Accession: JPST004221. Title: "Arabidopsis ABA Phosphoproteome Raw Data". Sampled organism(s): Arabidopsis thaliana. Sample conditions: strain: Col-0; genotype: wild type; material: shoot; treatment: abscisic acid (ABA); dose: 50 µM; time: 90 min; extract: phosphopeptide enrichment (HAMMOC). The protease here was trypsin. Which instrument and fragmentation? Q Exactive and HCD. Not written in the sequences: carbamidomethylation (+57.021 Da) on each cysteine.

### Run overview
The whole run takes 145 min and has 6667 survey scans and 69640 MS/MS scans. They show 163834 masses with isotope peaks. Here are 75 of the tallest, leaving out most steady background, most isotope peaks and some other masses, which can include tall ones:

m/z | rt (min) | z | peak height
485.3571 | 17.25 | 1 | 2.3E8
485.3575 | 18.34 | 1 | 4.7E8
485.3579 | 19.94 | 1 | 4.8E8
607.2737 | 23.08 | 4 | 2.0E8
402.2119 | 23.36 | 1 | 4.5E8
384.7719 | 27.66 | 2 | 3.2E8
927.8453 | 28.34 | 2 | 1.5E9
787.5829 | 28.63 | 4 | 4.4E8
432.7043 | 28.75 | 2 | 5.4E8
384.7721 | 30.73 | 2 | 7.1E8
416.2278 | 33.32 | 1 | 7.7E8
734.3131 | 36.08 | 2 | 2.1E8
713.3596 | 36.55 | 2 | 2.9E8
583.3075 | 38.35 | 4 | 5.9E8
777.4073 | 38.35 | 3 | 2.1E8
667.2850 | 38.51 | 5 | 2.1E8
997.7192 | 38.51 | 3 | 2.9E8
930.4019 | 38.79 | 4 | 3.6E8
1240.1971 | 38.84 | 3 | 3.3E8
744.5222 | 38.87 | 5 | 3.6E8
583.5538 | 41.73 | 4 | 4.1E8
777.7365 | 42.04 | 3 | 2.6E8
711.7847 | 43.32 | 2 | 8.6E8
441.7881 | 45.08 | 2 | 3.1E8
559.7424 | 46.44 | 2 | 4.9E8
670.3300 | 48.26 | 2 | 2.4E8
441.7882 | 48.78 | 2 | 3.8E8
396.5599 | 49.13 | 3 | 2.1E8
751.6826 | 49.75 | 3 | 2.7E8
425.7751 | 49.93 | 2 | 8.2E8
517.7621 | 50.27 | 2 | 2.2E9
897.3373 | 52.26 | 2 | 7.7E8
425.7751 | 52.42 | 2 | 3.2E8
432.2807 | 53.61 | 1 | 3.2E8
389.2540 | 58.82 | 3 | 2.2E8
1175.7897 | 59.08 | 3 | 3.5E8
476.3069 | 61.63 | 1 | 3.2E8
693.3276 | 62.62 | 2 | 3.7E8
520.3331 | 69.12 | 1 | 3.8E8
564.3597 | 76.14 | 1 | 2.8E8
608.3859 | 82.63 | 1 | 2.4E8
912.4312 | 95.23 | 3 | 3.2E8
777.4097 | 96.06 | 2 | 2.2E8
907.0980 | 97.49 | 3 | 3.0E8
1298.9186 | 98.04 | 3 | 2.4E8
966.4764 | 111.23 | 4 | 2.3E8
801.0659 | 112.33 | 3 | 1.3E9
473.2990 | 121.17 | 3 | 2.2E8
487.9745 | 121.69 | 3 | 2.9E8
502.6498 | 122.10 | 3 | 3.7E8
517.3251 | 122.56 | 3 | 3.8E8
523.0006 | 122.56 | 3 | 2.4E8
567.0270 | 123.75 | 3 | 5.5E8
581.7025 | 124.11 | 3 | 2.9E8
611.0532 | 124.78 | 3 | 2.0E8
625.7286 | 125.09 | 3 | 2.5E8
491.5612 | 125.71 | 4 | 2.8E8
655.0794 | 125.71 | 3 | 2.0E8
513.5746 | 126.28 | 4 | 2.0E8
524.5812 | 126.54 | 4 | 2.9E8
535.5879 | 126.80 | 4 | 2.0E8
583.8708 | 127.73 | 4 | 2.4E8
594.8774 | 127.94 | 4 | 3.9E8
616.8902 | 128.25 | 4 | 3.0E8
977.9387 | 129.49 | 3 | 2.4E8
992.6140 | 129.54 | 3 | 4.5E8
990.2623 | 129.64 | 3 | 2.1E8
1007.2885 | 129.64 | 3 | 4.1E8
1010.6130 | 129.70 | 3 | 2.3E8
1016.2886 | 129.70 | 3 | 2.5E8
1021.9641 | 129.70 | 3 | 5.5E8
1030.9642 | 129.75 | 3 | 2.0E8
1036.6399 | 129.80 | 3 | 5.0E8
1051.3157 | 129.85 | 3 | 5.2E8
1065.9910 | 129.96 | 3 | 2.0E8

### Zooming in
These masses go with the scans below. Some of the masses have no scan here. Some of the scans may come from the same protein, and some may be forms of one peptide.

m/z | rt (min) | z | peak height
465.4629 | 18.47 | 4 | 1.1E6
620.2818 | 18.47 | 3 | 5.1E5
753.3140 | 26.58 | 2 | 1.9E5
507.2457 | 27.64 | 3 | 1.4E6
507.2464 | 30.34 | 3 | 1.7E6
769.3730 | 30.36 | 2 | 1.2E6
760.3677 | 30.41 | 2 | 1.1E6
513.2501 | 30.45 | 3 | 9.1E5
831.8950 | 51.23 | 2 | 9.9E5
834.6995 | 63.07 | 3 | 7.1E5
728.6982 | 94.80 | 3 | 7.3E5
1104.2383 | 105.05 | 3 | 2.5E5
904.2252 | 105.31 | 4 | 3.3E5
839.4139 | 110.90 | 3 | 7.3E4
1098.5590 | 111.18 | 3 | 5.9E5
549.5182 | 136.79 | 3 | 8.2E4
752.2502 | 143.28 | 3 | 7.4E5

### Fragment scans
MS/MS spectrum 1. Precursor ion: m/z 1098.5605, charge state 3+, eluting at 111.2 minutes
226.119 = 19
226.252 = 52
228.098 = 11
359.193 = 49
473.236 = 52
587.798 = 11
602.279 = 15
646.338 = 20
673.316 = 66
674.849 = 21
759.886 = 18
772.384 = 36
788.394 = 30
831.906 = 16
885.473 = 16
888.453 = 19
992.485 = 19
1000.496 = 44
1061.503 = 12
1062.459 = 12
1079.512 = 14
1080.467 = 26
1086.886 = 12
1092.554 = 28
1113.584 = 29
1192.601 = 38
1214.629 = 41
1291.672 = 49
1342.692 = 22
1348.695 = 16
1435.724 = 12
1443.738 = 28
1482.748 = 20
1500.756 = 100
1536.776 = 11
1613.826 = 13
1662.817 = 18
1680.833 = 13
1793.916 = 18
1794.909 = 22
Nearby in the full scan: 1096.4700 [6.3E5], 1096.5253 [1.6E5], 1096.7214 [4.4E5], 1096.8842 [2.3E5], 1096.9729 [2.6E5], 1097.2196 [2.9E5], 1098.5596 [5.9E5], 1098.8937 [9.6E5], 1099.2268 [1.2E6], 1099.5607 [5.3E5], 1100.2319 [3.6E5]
Top candidate: (-17.03)-QSWDGPKPISIVGSTGSIGTQTLDIVAENPDK
Reliability: 0.99
Not ruled out: -
Interpreted peaks: y14 (1500.756) | y6 (673.316) | y4 (473.236) | b12 (1291.672) | y3 (359.193) | y9 (1000.496) | y11 (1214.629) | b11 (1192.601) | y7 (772.384) | b16-H2O++ (788.394) | y10 (1113.584) | prec-H2O+++ (1092.554) | y13 (1443.738) | b18 iso1 (1794.909) | y12 (1342.692) | b13++ (674.849) | y14-H2O (1482.748) | b12++ (646.338) | b9 (992.485) | b18-H2O++ (888.453) | b17-H2O (1662.817) | b18 (1793.916) | b15-H2O++ (759.886) | b17-H2O++ (831.906) | b13 (1348.695) | y8 (885.473) | y5 (602.279) | b10 (1079.512) | y15 (1613.826) | b17 (1680.833) | b10-H2O (1061.503) | b14 (1435.724) | b15 (1536.776) | b11-H2O++ (587.798)

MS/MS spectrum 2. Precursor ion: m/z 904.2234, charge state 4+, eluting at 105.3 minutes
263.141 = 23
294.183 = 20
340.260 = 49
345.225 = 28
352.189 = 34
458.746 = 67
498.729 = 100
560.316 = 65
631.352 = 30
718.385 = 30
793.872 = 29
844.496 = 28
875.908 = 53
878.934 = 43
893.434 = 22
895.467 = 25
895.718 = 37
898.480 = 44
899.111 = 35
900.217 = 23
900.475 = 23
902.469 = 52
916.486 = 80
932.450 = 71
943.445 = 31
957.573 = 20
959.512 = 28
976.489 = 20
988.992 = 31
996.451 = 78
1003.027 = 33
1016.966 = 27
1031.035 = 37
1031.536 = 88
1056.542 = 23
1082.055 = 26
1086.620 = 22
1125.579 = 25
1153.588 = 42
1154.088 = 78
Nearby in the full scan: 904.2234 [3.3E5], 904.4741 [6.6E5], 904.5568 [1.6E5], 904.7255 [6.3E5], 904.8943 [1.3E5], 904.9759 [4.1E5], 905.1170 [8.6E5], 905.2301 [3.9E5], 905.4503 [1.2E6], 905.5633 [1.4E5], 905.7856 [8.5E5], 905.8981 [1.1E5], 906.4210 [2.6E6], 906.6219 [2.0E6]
Top candidate: QSWDGPKPISIVGSTGSIGTQTLDIVAENPDKFR
Reliability: 0.60
Not ruled out: -
Interpreted peaks: y19++ iso1 (1031.536) | y22++ iso1 (1154.088) | y16++ (902.469) | y22++ (1153.588) | y19++ (1031.035) | y8 (976.489)

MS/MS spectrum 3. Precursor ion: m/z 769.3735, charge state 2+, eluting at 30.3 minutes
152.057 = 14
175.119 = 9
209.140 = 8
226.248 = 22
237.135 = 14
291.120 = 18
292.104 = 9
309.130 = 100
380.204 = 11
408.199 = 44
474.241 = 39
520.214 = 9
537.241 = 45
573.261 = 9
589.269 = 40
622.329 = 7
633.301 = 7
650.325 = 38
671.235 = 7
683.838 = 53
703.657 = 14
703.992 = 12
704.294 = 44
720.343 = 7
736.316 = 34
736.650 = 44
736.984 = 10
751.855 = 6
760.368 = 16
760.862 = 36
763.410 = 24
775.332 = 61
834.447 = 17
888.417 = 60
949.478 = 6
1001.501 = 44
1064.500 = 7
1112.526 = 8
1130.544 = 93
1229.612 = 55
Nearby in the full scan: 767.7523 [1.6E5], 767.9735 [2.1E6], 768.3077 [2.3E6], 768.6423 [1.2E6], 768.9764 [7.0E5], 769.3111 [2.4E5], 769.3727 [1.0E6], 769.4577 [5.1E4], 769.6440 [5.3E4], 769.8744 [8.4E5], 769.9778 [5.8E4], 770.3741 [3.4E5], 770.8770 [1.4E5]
Top candidate: NGHVEIIAN(+0.98)DQGNR
Reliability: 0.99
Not ruled out: -
Interpreted peaks: b3 (309.130) | y10 (1130.544) | y7 (775.332) | y8 (888.417) | y11 (1229.612) | y12++ (683.838) | b5 (537.241) | y6 (704.294) | b4 (408.199) | y9 (1001.501) | y5 (589.269) | y4 (474.241) | b6 (650.325) | prec-NH3++ (760.862) | b7 (763.410) | b3-H2O (291.120) | b8 (834.447) | prec-H2O++ (760.368) | HV internal (237.135) | a4 (380.204) | b3-NH3 (292.104) | y1 (175.119) | b5-NH3 (520.214) | y10-H2O (1112.526) | HV-CO internal (209.140) | b6-NH3 (633.301) | a6 (622.329) | b10 (1064.500) | b9 (949.478)

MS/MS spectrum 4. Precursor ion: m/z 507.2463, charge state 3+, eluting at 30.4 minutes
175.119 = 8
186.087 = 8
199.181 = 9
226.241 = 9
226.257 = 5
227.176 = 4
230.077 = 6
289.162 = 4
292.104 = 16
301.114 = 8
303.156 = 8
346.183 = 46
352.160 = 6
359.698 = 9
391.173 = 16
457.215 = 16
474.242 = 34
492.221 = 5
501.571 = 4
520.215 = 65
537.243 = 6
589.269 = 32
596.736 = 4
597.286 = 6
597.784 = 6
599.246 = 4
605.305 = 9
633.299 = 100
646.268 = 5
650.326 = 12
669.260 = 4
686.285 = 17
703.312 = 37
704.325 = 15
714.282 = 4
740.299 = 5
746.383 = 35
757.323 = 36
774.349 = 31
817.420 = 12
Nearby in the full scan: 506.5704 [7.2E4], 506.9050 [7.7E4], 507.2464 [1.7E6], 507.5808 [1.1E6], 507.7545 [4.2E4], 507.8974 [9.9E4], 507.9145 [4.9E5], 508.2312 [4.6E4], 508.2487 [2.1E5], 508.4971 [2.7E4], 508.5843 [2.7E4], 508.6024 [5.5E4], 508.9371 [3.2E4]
Top candidate: unassigned

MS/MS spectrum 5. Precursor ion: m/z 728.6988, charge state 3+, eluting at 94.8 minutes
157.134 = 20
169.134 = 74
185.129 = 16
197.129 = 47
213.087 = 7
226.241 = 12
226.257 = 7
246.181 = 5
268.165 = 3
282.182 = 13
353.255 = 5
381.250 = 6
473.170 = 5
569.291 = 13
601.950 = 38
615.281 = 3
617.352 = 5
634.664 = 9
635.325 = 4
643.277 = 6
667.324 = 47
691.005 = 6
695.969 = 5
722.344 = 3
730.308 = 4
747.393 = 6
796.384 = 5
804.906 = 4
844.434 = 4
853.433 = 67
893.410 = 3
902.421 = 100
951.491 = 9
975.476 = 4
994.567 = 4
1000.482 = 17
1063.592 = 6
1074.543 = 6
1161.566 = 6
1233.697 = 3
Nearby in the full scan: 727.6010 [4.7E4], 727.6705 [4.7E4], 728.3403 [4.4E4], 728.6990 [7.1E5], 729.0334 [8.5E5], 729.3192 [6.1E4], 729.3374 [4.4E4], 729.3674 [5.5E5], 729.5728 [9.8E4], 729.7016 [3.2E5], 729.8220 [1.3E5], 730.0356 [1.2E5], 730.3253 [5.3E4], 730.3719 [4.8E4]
Top candidate: LAPVPDMEGIS(+79.97)PQHVSTVVK
Reliability: 0.65
Not ruled out: LAPVPDMEGISPQHVS(+79.97)TVVK - 0.20
Interpreted peaks for the leading candidate: y16++ (902.421) | PV-CO internal (169.134) | y16-H3PO4++ (853.433) | y18+++ (667.324) | PV internal (197.129) | a2 (157.134) | y18++ (1000.482) | b2 (185.129) | b3 (282.182) | y18-H3PO4++ (951.491) | PD internal (213.087) | y14-H3PO4++ (747.393) | b4 (381.250) | y19+++ (691.005) | PDMEGI internal (643.277) | y10 (1161.566) | y10-H3PO4 (1063.592) | a4 (353.255) | y2 (246.181) | y14++ (796.384) | y12-H3PO4++ (617.352) | PDME internal (473.170) | y9 (994.567) | y15-H3PO4++ (804.906) | y16-H2O++ (893.410) | y13-NH3++ (722.344) | y12-H3PO4 (1233.697) | APV internal (268.165)

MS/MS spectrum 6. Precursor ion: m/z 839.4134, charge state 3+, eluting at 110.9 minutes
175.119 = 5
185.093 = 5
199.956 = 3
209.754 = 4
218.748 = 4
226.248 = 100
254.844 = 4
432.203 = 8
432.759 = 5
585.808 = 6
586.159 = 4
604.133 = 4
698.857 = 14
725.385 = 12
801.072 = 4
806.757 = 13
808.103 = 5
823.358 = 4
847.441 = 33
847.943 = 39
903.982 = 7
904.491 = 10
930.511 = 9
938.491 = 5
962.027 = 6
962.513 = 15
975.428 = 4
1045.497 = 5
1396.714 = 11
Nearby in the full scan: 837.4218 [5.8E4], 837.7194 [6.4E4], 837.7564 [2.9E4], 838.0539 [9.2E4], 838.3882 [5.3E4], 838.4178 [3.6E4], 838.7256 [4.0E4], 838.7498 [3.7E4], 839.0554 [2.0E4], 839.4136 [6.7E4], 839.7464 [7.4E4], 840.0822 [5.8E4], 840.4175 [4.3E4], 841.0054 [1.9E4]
Top candidate: SPSSS(+79.97)ALIPSIPEHELFLVPCR
Reliability: 0.25
Not ruled out: SPSS(+79.97)SALIPSIPEHELFLVPCR - 0.20; SPS(+79.97)SSALIPSIPEHELFLVPCR - 0.20; S(+79.97)PSSSALIPSIPEHELFLVPCR - 0.20
Interpreted peaks for the leading candidate: y14++ iso1 (847.943) | y14++ (847.441) | y11++ (698.857) | prec-H3PO4+++ (806.757) | b8-H3PO4 (725.385) | y11 (1396.714) | y15++ iso1 (904.491) | y3 (432.203) | y15++ (903.982) | y9++ (585.808) | y1 (175.119) | b2 (185.093) | b8 (823.358)

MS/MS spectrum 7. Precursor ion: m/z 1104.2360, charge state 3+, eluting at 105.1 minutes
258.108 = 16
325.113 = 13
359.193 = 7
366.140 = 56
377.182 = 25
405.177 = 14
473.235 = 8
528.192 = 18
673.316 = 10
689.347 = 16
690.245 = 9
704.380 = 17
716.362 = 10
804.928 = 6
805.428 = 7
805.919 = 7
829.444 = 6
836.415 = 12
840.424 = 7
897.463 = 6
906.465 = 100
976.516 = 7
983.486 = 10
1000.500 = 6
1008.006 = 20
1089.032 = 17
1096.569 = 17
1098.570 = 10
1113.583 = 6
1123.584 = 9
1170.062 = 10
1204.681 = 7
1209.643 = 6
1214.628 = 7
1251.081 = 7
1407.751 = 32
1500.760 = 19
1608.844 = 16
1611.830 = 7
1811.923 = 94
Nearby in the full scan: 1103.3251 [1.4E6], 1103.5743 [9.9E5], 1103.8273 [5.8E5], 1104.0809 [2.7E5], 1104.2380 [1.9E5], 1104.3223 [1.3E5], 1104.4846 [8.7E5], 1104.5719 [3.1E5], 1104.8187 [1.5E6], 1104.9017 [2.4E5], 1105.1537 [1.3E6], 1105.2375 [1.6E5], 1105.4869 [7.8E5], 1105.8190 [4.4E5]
Compared with scan 1, the neutral mass is about 17.03 Da heavier. The peaks in common include scan 1's y3, y4, y6, y9, y10, y11 and y14. Moved by the same mass: that scan's b11 to 1209.643.
Top candidate: QSWDGPKPISIVGSTGSIGTQTLDIVAENPDK
Reliability: 0.90
Not ruled out: -
Interpreted peaks: y14 (1500.760) | y10-NH3 (1096.569) | y9-NH3 (983.486) | y6 (673.316) | prec-NH3+++ (1098.570) | y4 (473.235) | y11 (1214.628) | y3 (359.193) | b17-H2O++ (840.424) | b16++ (805.919) | y10 (1113.583) | y9 (1000.500) | b11 (1209.643) | b18-NH3++ (897.463)

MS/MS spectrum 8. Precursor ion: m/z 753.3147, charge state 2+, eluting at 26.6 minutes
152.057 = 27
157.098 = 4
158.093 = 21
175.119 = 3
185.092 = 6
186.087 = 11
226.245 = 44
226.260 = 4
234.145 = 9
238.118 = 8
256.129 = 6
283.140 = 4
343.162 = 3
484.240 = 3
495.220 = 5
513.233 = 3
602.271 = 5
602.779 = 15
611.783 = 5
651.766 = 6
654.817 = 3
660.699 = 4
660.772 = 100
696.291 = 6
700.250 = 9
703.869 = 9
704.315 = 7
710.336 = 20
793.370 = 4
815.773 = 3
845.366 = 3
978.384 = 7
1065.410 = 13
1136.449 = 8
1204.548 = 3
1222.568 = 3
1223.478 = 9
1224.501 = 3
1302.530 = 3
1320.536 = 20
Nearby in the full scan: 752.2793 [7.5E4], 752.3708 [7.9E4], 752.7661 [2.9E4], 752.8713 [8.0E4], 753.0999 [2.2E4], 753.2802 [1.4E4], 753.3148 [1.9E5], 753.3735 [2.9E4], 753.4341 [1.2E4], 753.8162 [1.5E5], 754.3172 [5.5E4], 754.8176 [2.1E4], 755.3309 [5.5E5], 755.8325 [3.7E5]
Top candidate: NAPSASST(+79.97)PESYSK
Reliability: 0.75
Not ruled out: NAPSASS(+79.97)TPESYSK - 0.20
Interpreted peaks for the leading candidate: y12++ (660.772) | a2 (158.093) | y12 (1320.536) | y6 (710.336) | y9 (1065.410) | b2 (186.087) | y2 (234.145) | y11 (1223.478) | y10 (1136.449) | APS-H2O internal (238.118) | y8 (978.384) | y12-H2O++ (651.766) | PS internal (185.092) | y13++ (696.291) | APS internal (256.129) | y12-H3PO4++ (611.783) | y7-H3PO4 (793.370) | PS-CO internal (157.098) | b3 (283.140) | y4 (484.240) | y12-H3PO4 (1222.568) | PSAS internal (343.162) | y12-H2O (1302.530)

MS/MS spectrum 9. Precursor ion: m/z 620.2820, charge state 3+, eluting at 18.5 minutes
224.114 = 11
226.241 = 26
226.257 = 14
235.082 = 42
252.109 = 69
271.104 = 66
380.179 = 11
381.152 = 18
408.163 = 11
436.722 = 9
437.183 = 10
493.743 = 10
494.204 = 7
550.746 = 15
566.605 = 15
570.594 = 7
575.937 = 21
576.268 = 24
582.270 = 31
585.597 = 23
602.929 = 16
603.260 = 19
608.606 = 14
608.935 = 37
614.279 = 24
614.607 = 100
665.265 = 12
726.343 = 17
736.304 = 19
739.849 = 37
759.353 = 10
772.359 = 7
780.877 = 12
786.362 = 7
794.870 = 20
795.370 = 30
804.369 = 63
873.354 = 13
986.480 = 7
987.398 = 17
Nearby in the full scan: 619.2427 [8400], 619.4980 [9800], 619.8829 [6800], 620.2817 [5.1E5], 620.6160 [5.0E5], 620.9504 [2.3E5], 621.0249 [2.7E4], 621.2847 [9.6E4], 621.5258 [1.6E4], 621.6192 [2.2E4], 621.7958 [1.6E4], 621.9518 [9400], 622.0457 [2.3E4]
Top candidate: NHEGALHLNHAEQHHD
Reliability: 0.99
Not ruled out: -
Interpreted peaks: prec-NH3+++ (614.607) | b2 (252.109) | y2 (271.104) | y14++ (804.369) | b2-NH3 (235.082) | y13++ (739.849) | y15+++ (582.270) | y14-H2O++ (795.370) | prec-H2O+++ (614.279) | b14++ (794.870) | y6 (736.304) | b3 (381.152) | y8 (987.398) | b13++ (726.343) | y9++ (550.746) | y7 (873.354) | y5 (665.265) | a2 (224.114) | y3 (408.163) | b7++ (380.179) | y7++ (437.183) | b7 (759.353) | b9++ (493.743) | b8++ (436.722) | b14-NH3++ (786.362) | y8++ (494.204) | b9 (986.480)

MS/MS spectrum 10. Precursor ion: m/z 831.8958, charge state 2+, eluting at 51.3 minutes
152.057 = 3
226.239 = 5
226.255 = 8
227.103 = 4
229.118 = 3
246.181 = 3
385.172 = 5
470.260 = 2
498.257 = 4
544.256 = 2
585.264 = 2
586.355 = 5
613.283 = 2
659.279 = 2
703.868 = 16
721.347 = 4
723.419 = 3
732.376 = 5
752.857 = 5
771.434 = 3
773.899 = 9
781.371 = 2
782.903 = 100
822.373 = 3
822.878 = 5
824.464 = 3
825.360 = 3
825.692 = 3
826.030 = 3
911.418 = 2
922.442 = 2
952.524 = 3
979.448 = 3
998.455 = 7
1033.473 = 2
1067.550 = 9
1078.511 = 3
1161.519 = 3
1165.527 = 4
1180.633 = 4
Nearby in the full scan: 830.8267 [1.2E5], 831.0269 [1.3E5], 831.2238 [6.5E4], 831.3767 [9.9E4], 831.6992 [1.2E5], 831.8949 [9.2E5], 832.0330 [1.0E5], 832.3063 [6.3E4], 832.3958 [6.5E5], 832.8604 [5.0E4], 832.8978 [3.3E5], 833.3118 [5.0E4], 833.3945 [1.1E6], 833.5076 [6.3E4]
Top candidate: TGPELDQTHVS(+79.97)TAVK
Reliability: 0.70
Not ruled out: TGPELDQTHVST(+79.97)AVK - 0.30
Interpreted peaks for the leading candidate: prec-H3PO4++ (782.903) | y13-H3PO4++ (703.868) | y10-H3PO4 (1067.550) | y13++ (752.857) | b4 (385.172) | y6-H3PO4 (586.355) | y14-H3PO4++ (732.376) | y10 (1165.527) | PE internal (227.103) | b5 (498.257) | y11-H3PO4 (1180.633) | y7-H3PO4 (723.419) | b10 (1078.511) | y2 (246.181) | b9 (979.448) | y8-H3PO4 (824.464) | b8-NH3 (825.360) | LD internal (229.118) | y9-H3PO4 (952.524) | b6 (613.283) | y5 (585.264) | a5 (470.260) | y14++ (781.371) | y9-NH3 (1033.473) | y8 (922.442)

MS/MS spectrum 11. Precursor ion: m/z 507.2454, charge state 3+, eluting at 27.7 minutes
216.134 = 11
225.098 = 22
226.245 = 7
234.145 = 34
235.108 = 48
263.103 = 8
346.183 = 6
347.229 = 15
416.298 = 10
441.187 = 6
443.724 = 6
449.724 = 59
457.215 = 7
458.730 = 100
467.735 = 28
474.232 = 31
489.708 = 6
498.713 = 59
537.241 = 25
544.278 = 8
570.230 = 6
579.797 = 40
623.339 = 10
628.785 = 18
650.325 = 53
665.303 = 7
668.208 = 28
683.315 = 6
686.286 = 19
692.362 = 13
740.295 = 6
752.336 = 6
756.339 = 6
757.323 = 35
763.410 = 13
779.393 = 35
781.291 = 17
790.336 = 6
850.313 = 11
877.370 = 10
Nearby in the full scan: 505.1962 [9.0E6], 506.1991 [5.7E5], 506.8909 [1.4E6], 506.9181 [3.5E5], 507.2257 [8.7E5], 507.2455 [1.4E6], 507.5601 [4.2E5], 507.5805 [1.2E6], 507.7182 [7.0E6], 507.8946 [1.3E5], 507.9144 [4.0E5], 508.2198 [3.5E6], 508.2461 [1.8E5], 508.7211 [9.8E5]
Top candidate: NGHVEIIAN(-17.03)DQGNR
Reliability: 0.25
Not ruled out: NGHVEIIANDQ(-17.03)GNR - 0.10
Interpreted peaks for the leading candidate: b6 (650.325) | y7 (757.323) | b5 (537.241) | y6 (686.286) | b7 (763.410) | y4-NH3 (457.215) | y3 (346.183) | y7-NH3 (740.295)

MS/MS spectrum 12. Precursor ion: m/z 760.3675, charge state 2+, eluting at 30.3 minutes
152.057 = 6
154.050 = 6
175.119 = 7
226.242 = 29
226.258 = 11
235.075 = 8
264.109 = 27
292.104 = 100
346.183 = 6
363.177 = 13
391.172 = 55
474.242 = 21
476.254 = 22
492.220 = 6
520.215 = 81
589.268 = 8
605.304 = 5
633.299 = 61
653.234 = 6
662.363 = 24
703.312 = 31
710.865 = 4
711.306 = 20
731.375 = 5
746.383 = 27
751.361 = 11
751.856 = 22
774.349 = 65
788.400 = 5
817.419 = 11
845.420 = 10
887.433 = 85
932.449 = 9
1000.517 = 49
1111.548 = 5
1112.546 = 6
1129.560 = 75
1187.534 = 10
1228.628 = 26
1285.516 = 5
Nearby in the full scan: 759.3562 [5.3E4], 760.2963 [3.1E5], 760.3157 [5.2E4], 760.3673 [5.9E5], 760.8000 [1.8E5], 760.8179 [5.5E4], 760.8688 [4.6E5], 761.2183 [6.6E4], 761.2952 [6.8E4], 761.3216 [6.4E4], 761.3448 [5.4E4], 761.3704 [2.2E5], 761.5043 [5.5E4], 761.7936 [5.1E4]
Against scan 3, this peptide measures about 18.01 Da lighter. Shared peaks include scan 3's y1, y4 and y5.
Top candidate: N(-17.03)GHVEIIANDQGNR
Reliability: 0.70
Not ruled out: -
Interpreted peaks: b3 (292.104) | y8 (887.433) | b5 (520.215) | y10 (1129.560) | y7 (774.349) | b6 (633.299) | b4 (391.172) | y9 (1000.517) | y6 (703.312) | a3 (264.109) | b7 (746.383) | y11 (1228.628) | prec-NH3++ (751.856) | y4 (474.242) | a4 (363.177) | b8 (817.419) | prec-H2O++ (751.361) | y5 (589.268) | y1 (175.119) | a5 (492.220) | y3 (346.183) | y10-H2O iso1 (1112.546) | y10-H2O (1111.548) | a6 (605.304)

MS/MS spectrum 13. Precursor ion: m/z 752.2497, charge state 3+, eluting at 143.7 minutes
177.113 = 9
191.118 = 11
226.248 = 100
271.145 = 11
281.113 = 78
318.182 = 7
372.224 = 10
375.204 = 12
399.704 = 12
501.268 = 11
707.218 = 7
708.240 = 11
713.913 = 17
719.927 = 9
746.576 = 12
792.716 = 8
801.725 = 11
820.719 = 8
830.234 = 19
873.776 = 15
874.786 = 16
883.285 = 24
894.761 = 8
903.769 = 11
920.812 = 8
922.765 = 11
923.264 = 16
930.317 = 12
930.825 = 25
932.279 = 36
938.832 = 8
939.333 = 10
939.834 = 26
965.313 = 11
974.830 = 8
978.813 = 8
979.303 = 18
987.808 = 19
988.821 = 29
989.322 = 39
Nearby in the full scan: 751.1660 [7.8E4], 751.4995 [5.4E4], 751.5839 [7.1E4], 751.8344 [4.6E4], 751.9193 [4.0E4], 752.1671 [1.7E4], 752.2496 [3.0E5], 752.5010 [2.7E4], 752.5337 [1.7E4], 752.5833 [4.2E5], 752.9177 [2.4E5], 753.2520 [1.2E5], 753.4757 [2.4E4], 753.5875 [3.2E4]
Top candidate: unknown

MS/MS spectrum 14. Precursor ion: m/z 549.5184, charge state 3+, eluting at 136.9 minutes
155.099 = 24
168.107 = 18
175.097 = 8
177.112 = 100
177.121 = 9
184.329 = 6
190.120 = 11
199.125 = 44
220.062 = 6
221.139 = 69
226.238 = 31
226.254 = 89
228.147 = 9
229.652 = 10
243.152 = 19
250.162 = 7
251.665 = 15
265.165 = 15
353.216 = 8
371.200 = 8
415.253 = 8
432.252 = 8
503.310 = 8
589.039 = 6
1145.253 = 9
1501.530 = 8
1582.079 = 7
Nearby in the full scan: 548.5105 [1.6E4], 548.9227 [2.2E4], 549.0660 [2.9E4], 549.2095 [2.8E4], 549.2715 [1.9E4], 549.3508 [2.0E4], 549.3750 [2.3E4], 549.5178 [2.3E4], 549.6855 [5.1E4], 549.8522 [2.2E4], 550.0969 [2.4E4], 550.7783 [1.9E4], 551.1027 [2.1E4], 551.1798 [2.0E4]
Top candidate: no confident match

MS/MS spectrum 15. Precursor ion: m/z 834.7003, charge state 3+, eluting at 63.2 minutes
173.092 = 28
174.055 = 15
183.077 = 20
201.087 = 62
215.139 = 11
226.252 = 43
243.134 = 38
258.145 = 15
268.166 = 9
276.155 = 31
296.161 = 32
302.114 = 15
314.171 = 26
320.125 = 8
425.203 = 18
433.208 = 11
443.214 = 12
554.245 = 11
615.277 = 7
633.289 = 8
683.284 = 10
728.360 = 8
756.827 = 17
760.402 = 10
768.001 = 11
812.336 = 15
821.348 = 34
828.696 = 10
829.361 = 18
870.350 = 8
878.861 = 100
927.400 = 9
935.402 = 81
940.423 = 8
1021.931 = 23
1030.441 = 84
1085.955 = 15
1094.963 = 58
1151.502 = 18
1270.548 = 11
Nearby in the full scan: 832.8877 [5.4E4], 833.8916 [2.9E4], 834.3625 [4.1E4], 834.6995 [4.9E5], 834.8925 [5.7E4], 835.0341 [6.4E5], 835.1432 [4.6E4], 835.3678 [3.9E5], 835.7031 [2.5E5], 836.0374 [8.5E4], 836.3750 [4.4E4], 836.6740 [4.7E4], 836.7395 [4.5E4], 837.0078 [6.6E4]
Top candidate: EALEW(+3.99)LDENQNSEKEEYDEK
Reliability: 0.90
Not ruled out: -
Interpreted peaks: y14++ (878.861) | y16++ (1030.441) | y15++ (935.402) | b2 (201.087) | y17++ (1094.963) | LE internal (243.134) | y13++ (821.348) | b3-H2O (296.161) | y2 (276.155) | a2 (173.092) | b3 (314.171) | y16-NH3++ (1021.931) | b2-H2O (183.077) | y18++ (1151.502) | b4-H2O (425.203) | y12++ (756.827) | y6 (812.336) | y2-H2O (258.145) | y17-H2O++ (1085.955) | EW(+3.99)-H2O internal (302.114) | b4 (443.214) | LE-CO internal (215.139) | LEW(+3.99) internal (433.208) | y4 (554.245) | y10 (1270.548) | y18+++ (768.001) | y5 (683.284) | prec-H2O+++ (828.696) | y14-NH3++ (870.350) | y7 (940.423) | EW(+3.99) internal (320.125) | b5 (633.289) | b6-H2O (728.360) | b5-H2O (615.277)

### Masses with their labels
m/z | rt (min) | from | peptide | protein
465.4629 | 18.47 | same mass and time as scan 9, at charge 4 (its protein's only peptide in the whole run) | NHEGALHLNHAEQHHD | CYS6 (rests on one peptide)
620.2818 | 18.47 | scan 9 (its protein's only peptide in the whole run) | NHEGALHLNHAEQHHD | CYS6 (rests on one peptide)
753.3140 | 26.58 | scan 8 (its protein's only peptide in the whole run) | NAPSASST(+79.97)PESYSK (site uncertain) | Late embryogenesis abundant protein LEA-2 subgroup domain-containing protein (A0A178V497) (rests on one peptide)
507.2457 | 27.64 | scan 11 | NGHVEIIAN(-17.03)DQGNR (only a guess) | BIP1 (or a close relative), if the peptide is right
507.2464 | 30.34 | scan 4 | not assigned | -
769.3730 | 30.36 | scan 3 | NGHVEIIAN(+0.98)DQGNR | BIP1 (or a close relative)
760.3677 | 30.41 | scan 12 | N(-17.03)GHVEIIANDQGNR (uncertain) | BIP1 (or a close relative), if the peptide is right
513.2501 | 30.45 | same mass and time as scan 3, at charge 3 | NGHVEIIAN(+0.98)DQGNR | BIP1 (or a close relative)
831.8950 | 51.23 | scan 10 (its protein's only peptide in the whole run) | TGPELDQTHVS(+79.97)TAVK (site uncertain) | HERK1 (or a close relative) (rests on one peptide)
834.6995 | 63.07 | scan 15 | EALEW(+3.99)LDENQNSEKEEYDEK | BIP1 (or a close relative)
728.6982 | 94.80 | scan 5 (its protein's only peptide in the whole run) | LAPVPDMEGIS(+79.97)PQHVSTVVK (site uncertain) | At1g06840 (rests on one peptide)
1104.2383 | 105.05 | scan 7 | QSWDGPKPISIVGSTGSIGTQTLDIVAENPDK | DXR
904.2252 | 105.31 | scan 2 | QSWDGPKPISIVGSTGSIGTQTLDIVAENPDKFR (uncertain) | DXR, if the peptide is right
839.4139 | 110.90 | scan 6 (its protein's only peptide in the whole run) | SPSSS(+79.97)ALIPSIPEHELFLVPCR (site uncertain) | MIZ1 (rests on one peptide)
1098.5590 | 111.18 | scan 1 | (-17.03)-QSWDGPKPISIVGSTGSIGTQTLDIVAENPDK | DXR
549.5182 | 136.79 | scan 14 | not assigned | -
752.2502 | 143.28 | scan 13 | not assigned | -

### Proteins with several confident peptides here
- Scans 3 and 15: 2 peptides of Heat shock 70 kDa protein BIP1 (BIP1, Q9LKR3). These scans cover residues 54-67 and 608-627 of its 669 residues. Each could also come from a close relative. Scans 11 and 12 may belong here too.